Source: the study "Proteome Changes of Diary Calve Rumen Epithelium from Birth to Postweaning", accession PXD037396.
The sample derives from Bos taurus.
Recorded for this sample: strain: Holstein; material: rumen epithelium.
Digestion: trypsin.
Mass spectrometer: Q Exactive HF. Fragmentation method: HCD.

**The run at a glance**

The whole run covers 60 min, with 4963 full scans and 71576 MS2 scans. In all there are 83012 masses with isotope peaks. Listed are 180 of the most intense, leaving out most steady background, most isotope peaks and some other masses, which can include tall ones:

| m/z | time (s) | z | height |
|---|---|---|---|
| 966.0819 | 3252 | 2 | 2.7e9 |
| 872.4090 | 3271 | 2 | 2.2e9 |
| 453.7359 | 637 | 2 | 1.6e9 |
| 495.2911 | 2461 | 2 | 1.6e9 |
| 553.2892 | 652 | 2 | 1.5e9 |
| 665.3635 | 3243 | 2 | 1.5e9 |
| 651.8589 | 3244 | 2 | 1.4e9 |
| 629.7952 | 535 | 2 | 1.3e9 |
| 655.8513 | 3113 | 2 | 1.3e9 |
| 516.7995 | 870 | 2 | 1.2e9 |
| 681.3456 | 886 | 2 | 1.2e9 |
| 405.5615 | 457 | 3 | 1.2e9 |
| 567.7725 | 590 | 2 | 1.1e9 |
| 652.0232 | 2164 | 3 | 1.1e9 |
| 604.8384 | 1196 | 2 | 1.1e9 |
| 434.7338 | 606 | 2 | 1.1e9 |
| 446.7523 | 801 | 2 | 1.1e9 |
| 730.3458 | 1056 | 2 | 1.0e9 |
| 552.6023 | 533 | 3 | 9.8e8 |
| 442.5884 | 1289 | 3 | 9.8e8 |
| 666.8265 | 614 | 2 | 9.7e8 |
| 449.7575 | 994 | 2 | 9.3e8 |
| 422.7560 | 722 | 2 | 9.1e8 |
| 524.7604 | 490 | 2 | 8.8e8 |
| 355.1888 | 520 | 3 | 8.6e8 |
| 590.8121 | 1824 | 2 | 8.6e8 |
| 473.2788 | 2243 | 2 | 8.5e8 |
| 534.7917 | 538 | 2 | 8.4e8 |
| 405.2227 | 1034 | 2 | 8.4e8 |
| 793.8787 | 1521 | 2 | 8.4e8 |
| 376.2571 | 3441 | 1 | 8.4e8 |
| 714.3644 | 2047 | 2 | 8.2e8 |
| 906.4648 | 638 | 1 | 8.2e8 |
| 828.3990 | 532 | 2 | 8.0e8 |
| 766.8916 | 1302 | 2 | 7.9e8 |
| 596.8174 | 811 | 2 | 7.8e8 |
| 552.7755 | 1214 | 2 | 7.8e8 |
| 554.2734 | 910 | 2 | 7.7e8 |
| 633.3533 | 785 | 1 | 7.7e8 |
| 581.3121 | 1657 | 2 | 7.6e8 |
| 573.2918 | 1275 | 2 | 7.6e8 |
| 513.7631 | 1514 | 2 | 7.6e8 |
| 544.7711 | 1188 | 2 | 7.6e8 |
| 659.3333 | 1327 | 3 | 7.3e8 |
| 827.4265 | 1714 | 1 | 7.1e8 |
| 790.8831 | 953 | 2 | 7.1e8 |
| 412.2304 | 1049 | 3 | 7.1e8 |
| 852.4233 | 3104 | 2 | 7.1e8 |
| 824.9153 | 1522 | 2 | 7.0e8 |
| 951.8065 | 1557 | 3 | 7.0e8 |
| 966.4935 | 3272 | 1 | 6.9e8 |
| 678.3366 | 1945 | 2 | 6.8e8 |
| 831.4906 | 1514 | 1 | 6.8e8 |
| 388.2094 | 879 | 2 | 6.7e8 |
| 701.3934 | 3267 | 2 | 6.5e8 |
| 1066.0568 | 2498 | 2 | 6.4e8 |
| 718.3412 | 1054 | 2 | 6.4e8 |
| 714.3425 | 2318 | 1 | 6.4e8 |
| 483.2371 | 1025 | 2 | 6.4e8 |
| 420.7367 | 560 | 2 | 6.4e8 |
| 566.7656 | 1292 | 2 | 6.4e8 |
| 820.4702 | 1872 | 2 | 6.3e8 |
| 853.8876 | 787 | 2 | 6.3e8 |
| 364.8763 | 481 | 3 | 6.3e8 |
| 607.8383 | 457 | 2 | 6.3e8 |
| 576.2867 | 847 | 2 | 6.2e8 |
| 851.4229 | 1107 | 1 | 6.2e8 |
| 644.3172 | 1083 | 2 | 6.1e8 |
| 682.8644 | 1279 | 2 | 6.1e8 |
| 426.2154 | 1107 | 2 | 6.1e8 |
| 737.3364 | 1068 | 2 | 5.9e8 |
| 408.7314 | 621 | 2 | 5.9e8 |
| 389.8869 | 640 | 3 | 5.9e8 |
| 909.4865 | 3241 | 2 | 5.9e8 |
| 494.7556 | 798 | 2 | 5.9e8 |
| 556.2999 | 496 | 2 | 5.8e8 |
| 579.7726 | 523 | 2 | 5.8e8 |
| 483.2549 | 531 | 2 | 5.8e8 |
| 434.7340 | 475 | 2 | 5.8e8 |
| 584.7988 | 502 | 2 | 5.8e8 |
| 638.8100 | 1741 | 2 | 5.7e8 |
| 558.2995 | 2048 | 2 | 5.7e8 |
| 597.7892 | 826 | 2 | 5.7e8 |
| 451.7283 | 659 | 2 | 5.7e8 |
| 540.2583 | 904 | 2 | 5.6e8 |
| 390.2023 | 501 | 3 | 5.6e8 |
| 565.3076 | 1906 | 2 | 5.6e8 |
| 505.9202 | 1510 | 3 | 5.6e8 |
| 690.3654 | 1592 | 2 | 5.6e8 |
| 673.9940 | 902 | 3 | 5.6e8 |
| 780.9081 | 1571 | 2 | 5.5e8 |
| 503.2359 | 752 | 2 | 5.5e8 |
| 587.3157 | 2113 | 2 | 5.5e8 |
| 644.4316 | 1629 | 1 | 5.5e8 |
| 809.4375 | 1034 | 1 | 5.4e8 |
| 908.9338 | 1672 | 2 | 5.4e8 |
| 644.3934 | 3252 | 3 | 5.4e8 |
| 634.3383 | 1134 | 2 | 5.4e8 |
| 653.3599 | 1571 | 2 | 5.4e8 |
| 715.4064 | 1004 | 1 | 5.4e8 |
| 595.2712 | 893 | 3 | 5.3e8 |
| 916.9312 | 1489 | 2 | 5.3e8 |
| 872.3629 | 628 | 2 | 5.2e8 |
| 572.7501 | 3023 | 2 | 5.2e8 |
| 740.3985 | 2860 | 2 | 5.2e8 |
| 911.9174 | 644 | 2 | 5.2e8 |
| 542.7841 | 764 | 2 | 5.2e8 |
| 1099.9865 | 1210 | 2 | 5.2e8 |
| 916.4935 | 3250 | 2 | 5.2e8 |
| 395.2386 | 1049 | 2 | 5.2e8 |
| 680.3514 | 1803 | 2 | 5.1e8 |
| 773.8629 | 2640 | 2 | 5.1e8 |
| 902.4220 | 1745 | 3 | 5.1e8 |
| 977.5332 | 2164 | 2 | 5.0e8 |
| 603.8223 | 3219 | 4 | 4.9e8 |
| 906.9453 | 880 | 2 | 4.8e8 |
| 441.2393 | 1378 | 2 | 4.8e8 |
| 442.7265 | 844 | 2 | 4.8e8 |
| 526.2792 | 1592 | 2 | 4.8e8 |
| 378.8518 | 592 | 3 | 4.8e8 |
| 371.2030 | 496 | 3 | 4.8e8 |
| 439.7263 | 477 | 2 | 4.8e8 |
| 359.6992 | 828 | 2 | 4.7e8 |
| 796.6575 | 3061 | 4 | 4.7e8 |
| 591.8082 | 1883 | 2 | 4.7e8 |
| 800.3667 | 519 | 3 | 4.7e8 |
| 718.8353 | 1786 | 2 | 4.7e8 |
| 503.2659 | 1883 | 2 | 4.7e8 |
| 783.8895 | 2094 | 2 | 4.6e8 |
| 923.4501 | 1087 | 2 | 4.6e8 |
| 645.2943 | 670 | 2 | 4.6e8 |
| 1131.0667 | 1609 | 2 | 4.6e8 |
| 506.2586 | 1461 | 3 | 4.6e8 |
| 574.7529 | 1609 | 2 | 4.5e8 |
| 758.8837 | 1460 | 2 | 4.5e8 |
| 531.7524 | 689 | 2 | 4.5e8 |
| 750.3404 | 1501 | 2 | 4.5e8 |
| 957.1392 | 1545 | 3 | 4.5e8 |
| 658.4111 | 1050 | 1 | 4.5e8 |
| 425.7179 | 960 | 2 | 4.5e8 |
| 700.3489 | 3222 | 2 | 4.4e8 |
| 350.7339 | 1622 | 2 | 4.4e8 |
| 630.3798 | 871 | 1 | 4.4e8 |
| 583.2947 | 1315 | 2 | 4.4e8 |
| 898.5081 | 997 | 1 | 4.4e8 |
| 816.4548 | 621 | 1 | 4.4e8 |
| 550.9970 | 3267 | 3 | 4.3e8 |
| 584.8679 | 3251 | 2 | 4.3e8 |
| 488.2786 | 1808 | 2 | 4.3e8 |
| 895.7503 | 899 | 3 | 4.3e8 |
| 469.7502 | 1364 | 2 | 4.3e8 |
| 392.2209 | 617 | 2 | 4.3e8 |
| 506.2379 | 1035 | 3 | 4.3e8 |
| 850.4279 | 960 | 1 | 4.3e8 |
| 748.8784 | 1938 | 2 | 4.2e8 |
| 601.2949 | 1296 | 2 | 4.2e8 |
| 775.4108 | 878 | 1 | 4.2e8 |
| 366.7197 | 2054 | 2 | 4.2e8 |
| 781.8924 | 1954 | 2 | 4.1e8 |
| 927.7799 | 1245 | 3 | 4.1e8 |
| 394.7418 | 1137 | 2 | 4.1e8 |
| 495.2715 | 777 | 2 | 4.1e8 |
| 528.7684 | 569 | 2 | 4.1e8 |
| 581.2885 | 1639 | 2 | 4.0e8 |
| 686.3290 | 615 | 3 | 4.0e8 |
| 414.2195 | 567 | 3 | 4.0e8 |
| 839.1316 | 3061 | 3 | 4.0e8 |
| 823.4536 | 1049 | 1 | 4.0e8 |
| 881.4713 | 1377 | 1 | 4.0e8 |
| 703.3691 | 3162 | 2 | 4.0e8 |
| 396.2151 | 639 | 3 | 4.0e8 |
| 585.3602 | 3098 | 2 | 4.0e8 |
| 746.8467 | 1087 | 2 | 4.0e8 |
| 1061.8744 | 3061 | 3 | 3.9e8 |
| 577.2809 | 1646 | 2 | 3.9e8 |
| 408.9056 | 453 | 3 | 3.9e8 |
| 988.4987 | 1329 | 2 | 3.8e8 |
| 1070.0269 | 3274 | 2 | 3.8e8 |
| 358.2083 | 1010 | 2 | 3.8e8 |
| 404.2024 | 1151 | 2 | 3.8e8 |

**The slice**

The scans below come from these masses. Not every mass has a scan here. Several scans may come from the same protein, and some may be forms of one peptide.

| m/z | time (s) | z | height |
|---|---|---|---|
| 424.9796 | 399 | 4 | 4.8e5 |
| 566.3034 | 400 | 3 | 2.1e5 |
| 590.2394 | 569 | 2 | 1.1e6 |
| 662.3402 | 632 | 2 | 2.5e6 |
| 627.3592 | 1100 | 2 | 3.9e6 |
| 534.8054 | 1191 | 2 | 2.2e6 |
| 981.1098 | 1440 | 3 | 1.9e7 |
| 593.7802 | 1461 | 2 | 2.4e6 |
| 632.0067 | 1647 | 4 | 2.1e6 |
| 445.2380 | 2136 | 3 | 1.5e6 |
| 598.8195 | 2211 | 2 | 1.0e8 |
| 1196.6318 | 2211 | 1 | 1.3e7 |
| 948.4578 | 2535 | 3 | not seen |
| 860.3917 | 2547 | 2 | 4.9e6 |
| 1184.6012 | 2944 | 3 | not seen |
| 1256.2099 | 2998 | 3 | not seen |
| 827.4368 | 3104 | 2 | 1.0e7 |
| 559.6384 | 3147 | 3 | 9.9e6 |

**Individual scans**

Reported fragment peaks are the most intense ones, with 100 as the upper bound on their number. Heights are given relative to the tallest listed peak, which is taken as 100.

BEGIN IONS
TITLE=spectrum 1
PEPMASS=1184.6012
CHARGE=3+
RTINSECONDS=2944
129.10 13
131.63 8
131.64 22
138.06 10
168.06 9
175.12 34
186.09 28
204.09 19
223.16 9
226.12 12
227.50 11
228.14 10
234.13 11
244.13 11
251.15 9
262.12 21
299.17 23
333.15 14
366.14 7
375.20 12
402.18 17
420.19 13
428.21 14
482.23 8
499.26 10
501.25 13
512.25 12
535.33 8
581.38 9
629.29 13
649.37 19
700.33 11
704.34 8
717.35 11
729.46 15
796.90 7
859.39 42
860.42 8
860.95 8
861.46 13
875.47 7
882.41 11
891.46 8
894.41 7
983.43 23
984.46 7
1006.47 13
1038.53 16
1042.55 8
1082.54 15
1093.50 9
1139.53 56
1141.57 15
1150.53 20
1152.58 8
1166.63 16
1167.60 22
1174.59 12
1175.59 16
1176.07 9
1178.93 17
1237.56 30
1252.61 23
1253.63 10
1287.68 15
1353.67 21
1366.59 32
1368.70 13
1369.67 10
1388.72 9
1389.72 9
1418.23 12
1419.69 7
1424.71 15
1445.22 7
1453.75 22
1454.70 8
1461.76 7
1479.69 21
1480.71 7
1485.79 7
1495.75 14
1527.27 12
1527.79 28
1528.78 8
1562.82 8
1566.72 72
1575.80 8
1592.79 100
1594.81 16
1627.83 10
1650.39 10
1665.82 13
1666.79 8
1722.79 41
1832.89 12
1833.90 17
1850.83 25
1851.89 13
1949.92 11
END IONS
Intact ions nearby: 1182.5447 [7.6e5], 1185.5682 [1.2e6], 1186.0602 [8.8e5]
Ion assignments: [(175.12, "y1"), (186.09, "b2"), (226.12, "int(AAT-18)"), (244.13, "int(AAT)"), (299.17, "b3"), (375.20, "y3"), (428.21, "b4"), (482.23, "b5-17"), (499.26, "b5"), (629.29, "b6-17"), (700.33, "b7-17"), (704.34, "y14-17^2"), (717.35, "b7"), (796.90, "y16^2"), (860.95, "y17^2"), (861.46, "y17^2 13C"), (882.41, "y8"), (983.43, "y9"), (1082.54, "y21^2"), (1139.53, "y11"), (1141.57, "b22-18^2"), (1174.59, "b11"), (1175.59, "b11 13C"), (1178.93, "precursor-17^3"), (1252.61, "y12"), (1287.68, "b12"), (1353.67, "y13"), (1368.70, "y26^2"), (1388.72, "b13"), (1389.72, "b13 13C"), (1418.23, "y27^2"), (1424.71, "y14"), (1445.22, "y28-17^2"), (1453.75, "y28^2"), (1495.75, "y15"), (1527.27, "y29^2"), (1562.82, "y30^2"), (1592.79, "y16"), (1949.92, "y19")]
Proposed peptides:
1. ANLEAFAVDKDITITNDKPAATIGVTGSFTDAER - 0.99
Looks chimeric with: NFASVQGVSLESGSFPSYSSYR (2+, m/z 1185.05): b2 262.12, b4 420.19, y4 512.25, y7 859.39, y8 1006.47, y9 1093.50, y11 1237.56, y12 1366.59, y13 1479.69, y14 1566.72

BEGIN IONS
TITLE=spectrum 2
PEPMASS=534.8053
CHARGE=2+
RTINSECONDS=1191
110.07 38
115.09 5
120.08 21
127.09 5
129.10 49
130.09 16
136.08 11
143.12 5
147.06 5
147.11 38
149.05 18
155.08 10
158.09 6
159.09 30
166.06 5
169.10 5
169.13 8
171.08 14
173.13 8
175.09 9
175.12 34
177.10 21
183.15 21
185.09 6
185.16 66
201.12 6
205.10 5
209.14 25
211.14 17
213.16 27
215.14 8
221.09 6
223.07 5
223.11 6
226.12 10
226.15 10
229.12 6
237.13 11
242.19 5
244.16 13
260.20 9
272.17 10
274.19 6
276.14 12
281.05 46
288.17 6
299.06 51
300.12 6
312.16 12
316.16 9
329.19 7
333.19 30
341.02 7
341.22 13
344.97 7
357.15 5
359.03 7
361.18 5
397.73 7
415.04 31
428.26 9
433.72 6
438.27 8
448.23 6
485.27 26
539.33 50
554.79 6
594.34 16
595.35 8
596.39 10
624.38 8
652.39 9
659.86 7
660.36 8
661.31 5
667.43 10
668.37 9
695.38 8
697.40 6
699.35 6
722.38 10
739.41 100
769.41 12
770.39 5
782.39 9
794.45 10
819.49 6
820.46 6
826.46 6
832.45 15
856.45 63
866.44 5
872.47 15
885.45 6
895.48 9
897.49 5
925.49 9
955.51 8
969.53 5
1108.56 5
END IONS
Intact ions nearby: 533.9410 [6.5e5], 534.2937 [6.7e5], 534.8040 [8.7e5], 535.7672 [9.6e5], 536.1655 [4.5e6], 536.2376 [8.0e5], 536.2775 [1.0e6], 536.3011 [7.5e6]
Ion assignments: [(158.09, "y1-17"), (175.12, "y1"), (185.16, "a2"), (213.16, "b2"), (312.16, "y3-17"), (329.19, "y3"), (539.33, "y5"), (668.37, "y6"), (856.45, "y8"), (955.51, "y9")]
Proposed peptides:
1. IVSTEPLPGR - 0.99

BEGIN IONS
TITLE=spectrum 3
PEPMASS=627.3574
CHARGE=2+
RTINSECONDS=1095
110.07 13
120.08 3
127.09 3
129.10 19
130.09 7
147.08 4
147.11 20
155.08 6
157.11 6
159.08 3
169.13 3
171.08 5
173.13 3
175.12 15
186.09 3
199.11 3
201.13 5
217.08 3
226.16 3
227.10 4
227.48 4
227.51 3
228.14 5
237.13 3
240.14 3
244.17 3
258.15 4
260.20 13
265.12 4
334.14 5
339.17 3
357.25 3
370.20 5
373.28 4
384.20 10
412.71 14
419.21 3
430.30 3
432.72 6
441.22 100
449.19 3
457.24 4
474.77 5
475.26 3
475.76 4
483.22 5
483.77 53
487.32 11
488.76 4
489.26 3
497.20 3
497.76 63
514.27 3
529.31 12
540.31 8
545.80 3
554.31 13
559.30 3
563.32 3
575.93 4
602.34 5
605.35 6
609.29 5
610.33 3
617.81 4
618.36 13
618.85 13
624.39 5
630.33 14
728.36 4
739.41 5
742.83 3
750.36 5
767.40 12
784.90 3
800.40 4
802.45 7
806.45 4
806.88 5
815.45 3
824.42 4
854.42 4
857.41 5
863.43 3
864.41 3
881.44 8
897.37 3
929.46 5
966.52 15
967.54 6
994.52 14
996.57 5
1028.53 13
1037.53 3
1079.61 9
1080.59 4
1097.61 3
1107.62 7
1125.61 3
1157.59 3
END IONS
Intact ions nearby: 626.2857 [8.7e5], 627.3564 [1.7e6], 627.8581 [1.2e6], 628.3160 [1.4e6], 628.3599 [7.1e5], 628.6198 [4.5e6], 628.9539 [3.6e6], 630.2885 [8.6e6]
Ion assignments: [(110.07, "immonium H"), (120.08, "immonium F"), (129.10, "y1-18"), (130.09, "y1-17"), (147.11, "y1"), (199.11, "int(TP)"), (228.14, "int(GGL)"), (258.15, "b2"), (260.20, "y2"), (373.28, "y3"), (384.20, "b7^2"), (412.71, "b8^2"), (430.30, "y4"), (441.22, "b9^2"), (487.32, "y5"), (488.76, "b10-18^2"), (489.26, "b10-17^2"), (497.76, "b10^2"), (540.31, "y11-18^2"), (554.31, "b11^2"), (559.30, "b5"), (602.34, "a6"), (618.36, "precursor-18^2"), (618.85, "precursor-17^2"), (624.39, "y6"), (630.33, "b6"), (767.40, "b7"), (824.42, "b8"), (863.43, "b9-18"), (864.41, "b9-17"), (881.44, "b9"), (994.52, "b10"), (996.57, "y10"), (1079.61, "y11-18"), (1080.59, "y11-17"), (1097.61, "y11")]
Proposed peptides:
1. RTPFGAHGGLLK - 0.75

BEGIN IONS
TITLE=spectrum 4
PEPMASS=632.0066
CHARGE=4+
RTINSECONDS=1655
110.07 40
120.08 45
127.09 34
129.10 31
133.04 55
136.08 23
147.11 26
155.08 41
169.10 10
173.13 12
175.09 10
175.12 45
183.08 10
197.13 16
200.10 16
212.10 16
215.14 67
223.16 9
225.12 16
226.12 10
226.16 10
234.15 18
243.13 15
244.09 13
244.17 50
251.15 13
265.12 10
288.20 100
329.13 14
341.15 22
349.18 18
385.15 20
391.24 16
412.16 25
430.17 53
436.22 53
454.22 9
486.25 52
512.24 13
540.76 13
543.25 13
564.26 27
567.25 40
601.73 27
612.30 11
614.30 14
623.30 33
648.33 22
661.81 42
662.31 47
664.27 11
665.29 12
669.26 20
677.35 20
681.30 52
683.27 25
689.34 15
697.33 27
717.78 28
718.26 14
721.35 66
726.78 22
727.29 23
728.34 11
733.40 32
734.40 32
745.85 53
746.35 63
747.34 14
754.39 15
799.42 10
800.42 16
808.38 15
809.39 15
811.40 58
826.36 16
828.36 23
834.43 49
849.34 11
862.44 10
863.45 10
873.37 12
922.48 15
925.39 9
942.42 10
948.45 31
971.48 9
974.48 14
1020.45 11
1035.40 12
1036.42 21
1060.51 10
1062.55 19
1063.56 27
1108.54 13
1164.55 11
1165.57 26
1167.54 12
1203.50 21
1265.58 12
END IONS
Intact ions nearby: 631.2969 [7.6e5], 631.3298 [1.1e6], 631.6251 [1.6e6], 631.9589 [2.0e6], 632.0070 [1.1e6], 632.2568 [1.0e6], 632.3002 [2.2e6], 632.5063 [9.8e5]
Ion assignments: [(110.07, "immonium H"), (120.08, "immonium F"), (127.09, "a2"), (136.08, "immonium Y"), (155.08, "b2"), (175.12, "y1"), (341.15, "y6^2"), (349.18, "y3"), (436.22, "y4"), (567.25, "y5"), (601.73, "b13^2"), (664.27, "y6-17"), (681.30, "y6"), (683.27, "b14^2"), (717.78, "b15-18^2"), (726.78, "b15^2"), (828.36, "y7"), (849.34, "b17^2"), (925.39, "y8-17"), (942.42, "y8")]
Proposed peptides:
1. GPPSHGGHMDDGGYSMNFNMSSSR - 0.90

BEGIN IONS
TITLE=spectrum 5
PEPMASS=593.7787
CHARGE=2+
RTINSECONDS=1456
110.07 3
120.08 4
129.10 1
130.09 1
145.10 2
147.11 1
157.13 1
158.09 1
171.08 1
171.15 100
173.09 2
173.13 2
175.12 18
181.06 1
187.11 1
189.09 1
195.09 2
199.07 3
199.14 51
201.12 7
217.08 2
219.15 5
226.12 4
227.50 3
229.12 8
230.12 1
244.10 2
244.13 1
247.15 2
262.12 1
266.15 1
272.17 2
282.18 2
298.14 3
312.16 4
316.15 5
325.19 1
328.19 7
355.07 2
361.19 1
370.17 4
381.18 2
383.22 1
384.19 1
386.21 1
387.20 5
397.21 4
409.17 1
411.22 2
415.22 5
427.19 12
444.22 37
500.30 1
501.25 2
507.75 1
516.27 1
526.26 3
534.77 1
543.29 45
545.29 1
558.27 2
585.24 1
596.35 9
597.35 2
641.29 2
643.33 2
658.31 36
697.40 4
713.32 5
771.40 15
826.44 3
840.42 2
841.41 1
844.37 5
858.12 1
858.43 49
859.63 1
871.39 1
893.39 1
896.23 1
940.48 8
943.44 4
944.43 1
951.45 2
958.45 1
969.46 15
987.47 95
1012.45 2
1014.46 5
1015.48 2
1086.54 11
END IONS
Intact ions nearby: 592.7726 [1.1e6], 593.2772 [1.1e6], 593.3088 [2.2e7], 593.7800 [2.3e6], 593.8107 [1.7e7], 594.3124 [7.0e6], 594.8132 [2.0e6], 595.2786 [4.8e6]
Ion assignments: no ion series assigned
Proposed peptides: no confident match

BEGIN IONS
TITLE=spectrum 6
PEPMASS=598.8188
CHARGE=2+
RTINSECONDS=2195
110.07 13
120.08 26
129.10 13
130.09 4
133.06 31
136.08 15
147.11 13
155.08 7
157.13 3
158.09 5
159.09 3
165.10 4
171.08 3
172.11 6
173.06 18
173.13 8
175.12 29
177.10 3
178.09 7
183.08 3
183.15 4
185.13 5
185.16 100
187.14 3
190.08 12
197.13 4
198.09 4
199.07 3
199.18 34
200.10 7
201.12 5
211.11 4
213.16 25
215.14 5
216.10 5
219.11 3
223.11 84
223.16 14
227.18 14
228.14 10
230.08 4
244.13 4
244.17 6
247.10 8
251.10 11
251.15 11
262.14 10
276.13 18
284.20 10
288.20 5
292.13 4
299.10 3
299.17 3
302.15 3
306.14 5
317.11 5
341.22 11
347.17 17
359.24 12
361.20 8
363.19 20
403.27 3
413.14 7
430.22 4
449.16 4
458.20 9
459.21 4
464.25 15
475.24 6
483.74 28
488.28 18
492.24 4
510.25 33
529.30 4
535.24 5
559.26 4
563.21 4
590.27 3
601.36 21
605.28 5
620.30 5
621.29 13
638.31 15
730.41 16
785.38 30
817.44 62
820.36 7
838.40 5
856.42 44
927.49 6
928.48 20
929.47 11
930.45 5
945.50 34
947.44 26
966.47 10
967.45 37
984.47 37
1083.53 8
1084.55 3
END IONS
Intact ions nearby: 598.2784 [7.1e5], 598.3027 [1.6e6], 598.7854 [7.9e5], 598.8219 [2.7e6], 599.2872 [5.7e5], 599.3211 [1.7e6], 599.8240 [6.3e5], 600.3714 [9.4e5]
Ion assignments: [(120.08, "immonium F"), (129.10, "y1-18"), (130.09, "y1-17"), (147.11, "y1"), (172.11, "int(QA-28)"), (185.16, "a2"), (200.10, "int(QA)"), (213.16, "b2"), (228.14, "int(VQ)"), (244.13, "y2-18"), (262.14, "y2"), (276.13, "int(FQ)"), (299.17, "int(VQA)"), (341.22, "b3"), (347.17, "int(QAF)"), (363.19, "y3"), (483.74, "y8-18^2"), (492.24, "y4-18"), (510.25, "y4"), (620.30, "y5-18"), (621.29, "y5-17"), (638.31, "y5"), (785.38, "y6"), (856.42, "y7"), (966.47, "y8-18"), (967.45, "y8-17"), (984.47, "y8"), (1083.53, "y9")]
Proposed peptides:
1. LVQAFQFTDK - 0.99
Looks chimeric with: SYQSELEALR (2+, m/z 598.30): y1 175.12, b2 251.10, y2 288.20, y3 359.24, y4 488.28, y5 601.36, y6 730.41, y7 817.44, y8 945.50

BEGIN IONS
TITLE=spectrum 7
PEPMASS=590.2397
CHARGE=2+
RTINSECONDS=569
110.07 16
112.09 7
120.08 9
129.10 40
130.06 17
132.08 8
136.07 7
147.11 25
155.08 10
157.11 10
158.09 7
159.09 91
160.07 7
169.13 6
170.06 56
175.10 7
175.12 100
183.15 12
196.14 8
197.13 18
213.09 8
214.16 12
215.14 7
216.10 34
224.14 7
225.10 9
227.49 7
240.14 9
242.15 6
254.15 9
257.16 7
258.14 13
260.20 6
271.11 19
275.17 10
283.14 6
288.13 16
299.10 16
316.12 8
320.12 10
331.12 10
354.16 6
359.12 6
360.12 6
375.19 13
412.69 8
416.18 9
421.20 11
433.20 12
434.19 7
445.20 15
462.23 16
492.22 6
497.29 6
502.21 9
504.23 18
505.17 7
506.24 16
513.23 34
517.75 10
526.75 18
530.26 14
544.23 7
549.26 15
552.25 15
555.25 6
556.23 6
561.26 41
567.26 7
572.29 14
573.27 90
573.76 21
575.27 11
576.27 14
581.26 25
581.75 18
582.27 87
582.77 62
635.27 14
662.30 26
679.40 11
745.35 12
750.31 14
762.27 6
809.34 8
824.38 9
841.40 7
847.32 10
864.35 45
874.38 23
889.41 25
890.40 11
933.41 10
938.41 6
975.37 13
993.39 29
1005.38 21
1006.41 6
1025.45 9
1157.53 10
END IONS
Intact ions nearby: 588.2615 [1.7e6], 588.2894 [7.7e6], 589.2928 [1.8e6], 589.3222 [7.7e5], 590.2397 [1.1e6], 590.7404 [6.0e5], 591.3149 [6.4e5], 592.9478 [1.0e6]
Ion assignments: [(129.10, "y1-18"), (147.11, "y1"), (159.09, "immonium W"), (257.16, "y2-18"), (258.14, "y2-17"), (275.17, "y2"), (288.13, "a2"), (316.12, "b2"), (506.24, "y4"), (635.27, "y5"), (750.31, "y6"), (847.32, "y7-17"), (864.35, "y7"), (975.37, "y8-18"), (993.39, "y8")]
Proposed peptides:
1. WENDEC[Carbamidomethyl]AQK - 0.99

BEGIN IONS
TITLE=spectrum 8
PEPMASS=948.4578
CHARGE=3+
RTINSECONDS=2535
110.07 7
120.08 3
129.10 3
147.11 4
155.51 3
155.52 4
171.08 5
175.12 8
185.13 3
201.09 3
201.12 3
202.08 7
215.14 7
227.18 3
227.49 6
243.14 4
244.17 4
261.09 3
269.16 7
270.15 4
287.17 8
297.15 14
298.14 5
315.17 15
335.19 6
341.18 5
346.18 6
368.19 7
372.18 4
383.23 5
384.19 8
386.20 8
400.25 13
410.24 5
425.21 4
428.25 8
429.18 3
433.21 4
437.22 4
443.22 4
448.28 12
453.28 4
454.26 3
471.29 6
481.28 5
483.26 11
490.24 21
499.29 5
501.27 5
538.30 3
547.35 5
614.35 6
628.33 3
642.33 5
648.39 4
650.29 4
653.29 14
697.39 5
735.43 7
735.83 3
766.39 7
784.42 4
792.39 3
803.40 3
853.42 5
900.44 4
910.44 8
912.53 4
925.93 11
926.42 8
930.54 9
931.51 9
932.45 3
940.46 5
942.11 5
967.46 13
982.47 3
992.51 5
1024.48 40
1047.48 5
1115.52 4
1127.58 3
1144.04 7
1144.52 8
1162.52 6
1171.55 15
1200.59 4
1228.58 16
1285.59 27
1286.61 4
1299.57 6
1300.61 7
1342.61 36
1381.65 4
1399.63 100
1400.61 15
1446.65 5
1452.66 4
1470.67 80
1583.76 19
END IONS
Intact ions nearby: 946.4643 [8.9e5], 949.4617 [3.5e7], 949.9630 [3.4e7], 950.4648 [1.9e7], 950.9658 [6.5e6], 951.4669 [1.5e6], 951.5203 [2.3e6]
Ion assignments: [(110.07, "immonium H"), (120.08, "immonium F"), (175.12, "y1"), (215.14, "a2"), (243.14, "b2"), (346.18, "y3"), (372.18, "b3"), (425.21, "b4-18"), (443.22, "b4"), (642.33, "b12^2"), (650.29, "y11^2"), (803.40, "y7"), (925.93, "y16^2"), (932.45, "y8"), (942.11, "precursor-18^3"), (982.47, "y17^2"), (992.51, "b9"), (1047.48, "y9"), (1115.52, "y19^2"), (1144.04, "y20^2"), (1162.52, "y10"), (1200.59, "y21^2"), (1299.57, "y11"), (1300.61, "y23^2"), (1446.65, "y12")]
Proposed peptides:
1. ELEALGHELPGHLFHDDELQTDGNR selected as M+1 - 0.90

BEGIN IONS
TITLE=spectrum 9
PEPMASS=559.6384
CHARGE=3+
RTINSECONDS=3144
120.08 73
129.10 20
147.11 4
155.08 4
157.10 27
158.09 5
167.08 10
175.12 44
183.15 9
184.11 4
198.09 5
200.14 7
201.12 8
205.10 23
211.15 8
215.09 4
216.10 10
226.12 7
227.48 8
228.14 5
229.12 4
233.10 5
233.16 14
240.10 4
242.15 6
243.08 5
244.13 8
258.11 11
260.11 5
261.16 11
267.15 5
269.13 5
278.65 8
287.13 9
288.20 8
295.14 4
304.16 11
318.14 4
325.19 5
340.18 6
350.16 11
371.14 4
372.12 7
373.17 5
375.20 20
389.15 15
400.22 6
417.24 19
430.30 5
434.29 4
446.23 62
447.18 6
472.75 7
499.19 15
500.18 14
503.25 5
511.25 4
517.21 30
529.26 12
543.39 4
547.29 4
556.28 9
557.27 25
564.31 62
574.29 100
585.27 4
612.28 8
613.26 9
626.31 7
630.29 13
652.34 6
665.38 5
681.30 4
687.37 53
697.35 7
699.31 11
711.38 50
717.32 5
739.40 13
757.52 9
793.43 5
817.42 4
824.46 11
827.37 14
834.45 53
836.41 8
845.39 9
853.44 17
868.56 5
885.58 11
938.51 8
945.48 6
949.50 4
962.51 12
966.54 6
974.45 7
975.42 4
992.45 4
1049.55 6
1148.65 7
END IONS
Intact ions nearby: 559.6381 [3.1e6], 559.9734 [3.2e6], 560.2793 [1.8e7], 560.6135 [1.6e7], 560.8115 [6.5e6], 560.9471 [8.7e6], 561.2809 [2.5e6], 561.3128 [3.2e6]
Ion assignments: [(120.08, "immonium F"), (129.10, "a2"), (157.10, "b2"), (158.09, "y1-17"), (175.12, "y1"), (244.13, "a3"), (287.13, "y2-17"), (304.16, "y2"), (325.19, "int(PLN)"), (340.18, "int(EPL)"), (373.17, "int(DKE)"), (400.22, "b4"), (417.24, "y3"), (511.25, "b5-18"), (529.26, "b5"), (547.29, "y4-17"), (564.31, "y4"), (626.31, "b6"), (687.37, "b12^2"), (711.38, "y5"), (739.40, "b7"), (824.46, "y6"), (836.41, "b8-17"), (853.44, "b8"), (938.51, "y7"), (949.50, "b9-17"), (966.54, "b9"), (1148.65, "y9")]
Proposed peptides:
1. GVDKEPLNLFFIER - 0.99
Looks chimeric with: TMQTLLALVK (2+, m/z 559.34): y1 147.11, b2 233.10, y4 430.30, y5 543.39, y7 757.52, y8 885.58

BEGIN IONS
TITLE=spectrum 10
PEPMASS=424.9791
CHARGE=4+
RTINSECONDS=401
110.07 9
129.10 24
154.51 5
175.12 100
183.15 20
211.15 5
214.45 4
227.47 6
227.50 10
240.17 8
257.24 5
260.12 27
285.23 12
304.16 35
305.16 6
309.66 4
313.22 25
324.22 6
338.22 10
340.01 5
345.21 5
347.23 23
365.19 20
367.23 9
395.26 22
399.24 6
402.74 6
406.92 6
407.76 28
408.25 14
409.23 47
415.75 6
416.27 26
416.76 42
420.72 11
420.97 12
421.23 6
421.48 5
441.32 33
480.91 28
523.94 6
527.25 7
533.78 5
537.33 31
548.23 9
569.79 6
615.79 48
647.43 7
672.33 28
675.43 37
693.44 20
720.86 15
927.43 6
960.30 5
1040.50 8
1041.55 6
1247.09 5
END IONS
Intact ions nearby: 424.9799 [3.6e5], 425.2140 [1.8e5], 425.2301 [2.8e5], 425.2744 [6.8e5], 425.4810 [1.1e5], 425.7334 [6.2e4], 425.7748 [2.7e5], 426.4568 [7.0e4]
Ion assignments: [(129.10, "b2^2"), (175.12, "y1"), (240.17, "b2-17"), (304.16, "y2"), (420.72, "precursor-17^4"), (420.97, "precursor-17^4 13C"), (480.91, "y12^3"), (548.23, "y4"), (615.79, "y10^2"), (672.33, "y11^2")]
Proposed peptides:
1. KKPLGERPKDEDER - 0.90

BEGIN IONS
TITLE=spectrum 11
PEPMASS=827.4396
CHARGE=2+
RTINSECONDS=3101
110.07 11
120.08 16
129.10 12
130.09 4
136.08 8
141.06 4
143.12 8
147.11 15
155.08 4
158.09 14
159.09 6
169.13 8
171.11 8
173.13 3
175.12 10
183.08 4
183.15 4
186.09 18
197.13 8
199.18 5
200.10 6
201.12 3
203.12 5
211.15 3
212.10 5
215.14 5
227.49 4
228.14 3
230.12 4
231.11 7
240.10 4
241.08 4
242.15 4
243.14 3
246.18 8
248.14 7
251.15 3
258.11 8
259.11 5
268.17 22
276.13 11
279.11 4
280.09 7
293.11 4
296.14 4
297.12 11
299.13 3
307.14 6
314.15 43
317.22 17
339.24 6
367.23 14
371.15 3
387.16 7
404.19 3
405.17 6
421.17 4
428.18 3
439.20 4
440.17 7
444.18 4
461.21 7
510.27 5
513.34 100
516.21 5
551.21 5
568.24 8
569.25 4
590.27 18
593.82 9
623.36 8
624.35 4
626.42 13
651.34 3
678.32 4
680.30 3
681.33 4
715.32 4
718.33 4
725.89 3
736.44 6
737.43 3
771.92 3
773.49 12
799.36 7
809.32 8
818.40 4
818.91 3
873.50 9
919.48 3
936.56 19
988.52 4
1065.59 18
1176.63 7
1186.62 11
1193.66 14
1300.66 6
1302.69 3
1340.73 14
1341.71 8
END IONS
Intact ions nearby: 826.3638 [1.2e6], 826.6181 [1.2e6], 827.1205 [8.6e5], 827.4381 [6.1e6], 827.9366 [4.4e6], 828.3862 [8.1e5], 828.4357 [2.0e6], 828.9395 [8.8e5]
Ion assignments: [(120.08, "immonium F"), (129.10, "y1-18"), (130.09, "y1-17"), (136.08, "immonium Y"), (143.12, "int(VA-28)"), (147.11, "y1"), (158.09, "a2"), (169.13, "int(PV-28)"), (171.11, "int(VA)"), (183.15, "int(IP-28)"), (186.09, "b2"), (197.13, "int(PV)"), (200.10, "int(AQ)"), (211.15, "int(IP)"), (246.18, "y2"), (248.14, "int(QF-28)"), (268.17, "int(PVA)"), (276.13, "int(QF)"), (293.11, "int(EY)"), (296.14, "b3-18"), (297.12, "b3-17"), (314.15, "b3"), (317.22, "y3"), (367.23, "int(PVAV)"), (387.16, "int(FQE-18)"), (404.19, "int(QFQ)"), (405.17, "int(FQE)"), (421.17, "int(QEY)"), (461.21, "b4"), (513.34, "y5"), (568.24, "int(FQEY)"), (626.42, "y6"), (725.89, "y12-18^2"), (773.49, "y7"), (818.91, "precursor-17^2"), (936.56, "y8"), (1065.59, "y9"), (1176.63, "y10-17"), (1193.66, "y10"), (1340.73, "y11")]
Proposed peptides:
1. NAQFQEYFIPVAVK - 0.99

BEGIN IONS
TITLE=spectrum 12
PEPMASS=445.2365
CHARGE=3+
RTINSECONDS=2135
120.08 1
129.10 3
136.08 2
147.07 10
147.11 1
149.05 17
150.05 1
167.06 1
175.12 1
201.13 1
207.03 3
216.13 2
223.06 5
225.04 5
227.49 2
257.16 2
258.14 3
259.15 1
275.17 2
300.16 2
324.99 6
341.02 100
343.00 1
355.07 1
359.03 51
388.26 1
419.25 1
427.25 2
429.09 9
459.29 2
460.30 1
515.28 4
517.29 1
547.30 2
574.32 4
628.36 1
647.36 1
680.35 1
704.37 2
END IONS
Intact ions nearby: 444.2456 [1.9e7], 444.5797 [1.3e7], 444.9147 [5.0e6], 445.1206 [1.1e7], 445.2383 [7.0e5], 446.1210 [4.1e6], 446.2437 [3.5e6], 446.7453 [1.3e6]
Ion assignments: [(129.10, "y1-18"), (147.11, "y1"), (257.16, "y2-18"), (258.14, "y2-17"), (259.15, "y4^2"), (275.17, "y2"), (388.26, "y3"), (517.29, "y4")]
Proposed peptides:
1. SASLASIDAELQK selected as M+1 - 0.70

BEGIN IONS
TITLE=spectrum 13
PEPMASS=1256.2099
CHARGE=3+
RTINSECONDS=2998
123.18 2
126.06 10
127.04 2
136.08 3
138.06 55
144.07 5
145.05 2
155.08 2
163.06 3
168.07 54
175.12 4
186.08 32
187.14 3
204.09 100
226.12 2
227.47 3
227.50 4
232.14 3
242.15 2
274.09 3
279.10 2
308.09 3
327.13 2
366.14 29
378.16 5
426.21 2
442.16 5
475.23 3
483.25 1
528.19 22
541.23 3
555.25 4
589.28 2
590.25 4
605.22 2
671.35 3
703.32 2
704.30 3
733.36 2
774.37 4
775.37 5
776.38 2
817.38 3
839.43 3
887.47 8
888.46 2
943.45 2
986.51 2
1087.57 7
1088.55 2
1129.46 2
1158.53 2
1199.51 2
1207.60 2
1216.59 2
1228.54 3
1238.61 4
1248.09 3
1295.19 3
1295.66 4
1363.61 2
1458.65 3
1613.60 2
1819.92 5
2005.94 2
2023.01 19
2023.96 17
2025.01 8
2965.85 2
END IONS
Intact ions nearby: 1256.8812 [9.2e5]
Ion assignments: [(136.08, "immonium Y"), (138.06, "HexNAc fragment"), (144.07, "HexNAc fragment"), (168.07, "HexNAc-2H2O"), (175.12, "y1"), (186.08, "HexNAc-H2O"), (204.09, "HexNAc"), (232.14, "y2"), (366.14, "HexHexNAc"), (475.23, "y4"), (528.19, "Hex2HexNAc"), (590.25, "y5"), (703.32, "y6"), (733.36, "b6"), (774.37, "y7"), (817.38, "b7-17"), (887.47, "y8"), (986.51, "y9"), (1087.57, "y10"), (1819.92, "Y0"), (2023.01, "Y1")]
Proposed peptides:
1. NDLYN[Glycan:HexNAc4Hex7]ITVLAIDQDGR - 0.90

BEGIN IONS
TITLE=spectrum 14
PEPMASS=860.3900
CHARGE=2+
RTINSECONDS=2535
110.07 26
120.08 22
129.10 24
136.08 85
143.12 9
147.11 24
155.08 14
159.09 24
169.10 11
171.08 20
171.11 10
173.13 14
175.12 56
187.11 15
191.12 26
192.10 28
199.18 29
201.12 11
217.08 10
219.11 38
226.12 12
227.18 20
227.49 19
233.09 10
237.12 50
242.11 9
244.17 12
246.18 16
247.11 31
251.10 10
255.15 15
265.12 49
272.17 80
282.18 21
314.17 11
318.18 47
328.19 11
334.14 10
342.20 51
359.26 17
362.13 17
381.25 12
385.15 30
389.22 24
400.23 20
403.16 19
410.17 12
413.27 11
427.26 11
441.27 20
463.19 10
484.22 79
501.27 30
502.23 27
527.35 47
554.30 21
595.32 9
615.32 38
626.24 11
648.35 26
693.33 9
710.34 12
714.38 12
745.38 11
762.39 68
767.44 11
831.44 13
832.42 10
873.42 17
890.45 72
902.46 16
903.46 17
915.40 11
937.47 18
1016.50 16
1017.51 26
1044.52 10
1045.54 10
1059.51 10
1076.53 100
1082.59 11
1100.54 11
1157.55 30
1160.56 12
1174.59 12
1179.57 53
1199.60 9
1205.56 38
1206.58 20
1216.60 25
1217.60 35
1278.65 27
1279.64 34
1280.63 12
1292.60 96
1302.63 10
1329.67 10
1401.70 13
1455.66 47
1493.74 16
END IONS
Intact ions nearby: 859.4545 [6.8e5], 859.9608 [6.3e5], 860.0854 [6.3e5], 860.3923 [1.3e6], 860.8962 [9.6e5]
Ion assignments: [(120.08, "immonium F"), (136.08, "immonium Y"), (159.09, "immonium W"), (175.12, "y1"), (237.12, "a2"), (247.11, "b2-18"), (255.15, "y2-17"), (265.12, "b2"), (272.17, "y2"), (400.23, "y3"), (403.16, "int(SEW)"), (410.17, "b3-18"), (501.27, "y4"), (626.24, "b5-18"), (648.35, "y5"), (762.39, "y6"), (873.42, "y7-17"), (890.45, "y7"), (1076.53, "y8"), (1205.56, "y9"), (1292.60, "y10"), (1455.66, "y11")]
Proposed peptides:
1. YTYSEWQNFTQPR - 0.99

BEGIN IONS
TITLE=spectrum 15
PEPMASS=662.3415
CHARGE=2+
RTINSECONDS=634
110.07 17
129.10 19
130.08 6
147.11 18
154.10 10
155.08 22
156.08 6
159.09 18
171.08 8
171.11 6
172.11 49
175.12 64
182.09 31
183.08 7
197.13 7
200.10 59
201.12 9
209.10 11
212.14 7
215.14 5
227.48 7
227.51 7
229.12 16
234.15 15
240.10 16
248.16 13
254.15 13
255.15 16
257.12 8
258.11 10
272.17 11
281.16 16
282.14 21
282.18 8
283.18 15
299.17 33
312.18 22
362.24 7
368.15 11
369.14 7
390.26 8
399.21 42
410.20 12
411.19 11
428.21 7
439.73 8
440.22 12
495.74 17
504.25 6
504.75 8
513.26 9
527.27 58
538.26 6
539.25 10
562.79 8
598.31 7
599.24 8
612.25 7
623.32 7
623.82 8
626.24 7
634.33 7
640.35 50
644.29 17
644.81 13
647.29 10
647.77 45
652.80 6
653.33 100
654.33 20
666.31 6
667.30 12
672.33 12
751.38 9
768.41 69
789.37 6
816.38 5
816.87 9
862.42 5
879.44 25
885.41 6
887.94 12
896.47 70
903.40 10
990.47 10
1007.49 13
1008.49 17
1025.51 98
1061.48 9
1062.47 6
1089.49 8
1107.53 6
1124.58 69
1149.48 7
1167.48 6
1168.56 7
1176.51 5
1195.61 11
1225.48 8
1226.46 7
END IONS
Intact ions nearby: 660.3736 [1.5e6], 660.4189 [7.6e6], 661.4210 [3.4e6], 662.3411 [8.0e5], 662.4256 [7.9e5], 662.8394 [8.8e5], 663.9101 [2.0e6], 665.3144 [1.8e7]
Ion assignments: [(110.07, "immonium H"), (171.11, "int(AV)"), (172.11, "a2"), (175.12, "y1"), (182.09, "b2-18"), (183.08, "b2-17"), (200.10, "b2"), (201.12, "int(VE-28)"), (229.12, "int(VE)"), (240.10, "int(EQ-18)"), (257.12, "int(QQ)"), (258.11, "int(EQ)"), (281.16, "b3-18"), (282.14, "b3-17"), (299.17, "b3"), (312.18, "y2"), (399.21, "y3"), (410.20, "b4-18"), (411.19, "b4-17"), (428.21, "b4"), (439.73, "y7-18^2"), (440.22, "y7-17^2"), (504.25, "y8-18^2"), (504.75, "y8-17^2"), (513.26, "y8^2"), (527.27, "y4"), (538.26, "b5-18"), (539.25, "b5-17"), (562.79, "y9^2"), (598.31, "y10^2"), (623.32, "y5-17"), (640.35, "y5"), (653.33, "precursor-18^2"), (667.30, "b6-17"), (751.38, "y6-17"), (768.41, "y6"), (879.44, "y7-17"), (896.47, "y7"), (1007.49, "y8-18"), (1008.49, "y8-17"), (1025.51, "y8"), (1124.58, "y9"), (1195.61, "y10")]
Proposed peptides:
1. QAVEQQIQSHR - 0.99

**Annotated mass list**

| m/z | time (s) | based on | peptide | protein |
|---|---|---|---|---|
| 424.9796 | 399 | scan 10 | KKPLGERPKDEDER | LARP7 |
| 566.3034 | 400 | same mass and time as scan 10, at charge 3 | KKPLGERPKDEDER | LARP7 |
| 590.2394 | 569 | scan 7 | WENDEC[Carbamidomethyl]AQK | a variant or close relative of LGB |
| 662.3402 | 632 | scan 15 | QAVEQQIQSHR | KIF5B |
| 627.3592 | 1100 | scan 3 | RTPFGAHGGLLK (uncertain) | - |
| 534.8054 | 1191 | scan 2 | IVSTEPLPGR | LARP7 |
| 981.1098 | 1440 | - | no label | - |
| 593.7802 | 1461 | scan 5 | no label | - |
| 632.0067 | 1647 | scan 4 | GPPSHGGHMDDGGYSMNFNMSSSR | RBMX |
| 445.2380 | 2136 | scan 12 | SASLASIDAELQK selected as M+1 (uncertain) | KIF5B, if the peptide is right |
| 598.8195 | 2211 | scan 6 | LVQAFQFTDK | PRDX1 |
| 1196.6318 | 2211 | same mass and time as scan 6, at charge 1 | LVQAFQFTDK | PRDX1 |
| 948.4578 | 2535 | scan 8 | ELEALGHELPGHLFHDDELQTDGNR selected as M+1 | BID |
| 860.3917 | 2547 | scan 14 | YTYSEWQNFTQPR | DSC3 |
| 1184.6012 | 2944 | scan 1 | ANLEAFAVDKDITITNDKPAATIGVTGSFTDAER | KIF5B |
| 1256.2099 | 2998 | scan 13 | NDLYN[Glycan:HexNAc4Hex7]ITVLAIDQDGR | DSC3 |
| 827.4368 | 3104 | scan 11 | NAQFQEYFIPVAVK | DSC3 |
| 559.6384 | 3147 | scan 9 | GVDKEPLNLFFIER | DSC3 |

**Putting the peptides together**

- Scans 1 and 15: 2 peptides of Kinesin-like protein (KIF5B, A0A3Q1MXL6). These scans cover residues 412-445 and 726-736 of its 990 residues. Scan 12 may belong here too.
- Scans 2 and 10: 2 peptides of La-related protein 7 (LARP7, A0A3Q1LP50). These scans cover residues 110-123 and 455-464 of its 578 residues.
- Scans 9, 11, 13 and 14: 4 peptides of Desmocollin-3 (DSC3, Q28060). These scans cover residues 176-189, 542-557, 640-653 and 816-828 of its 896 residues.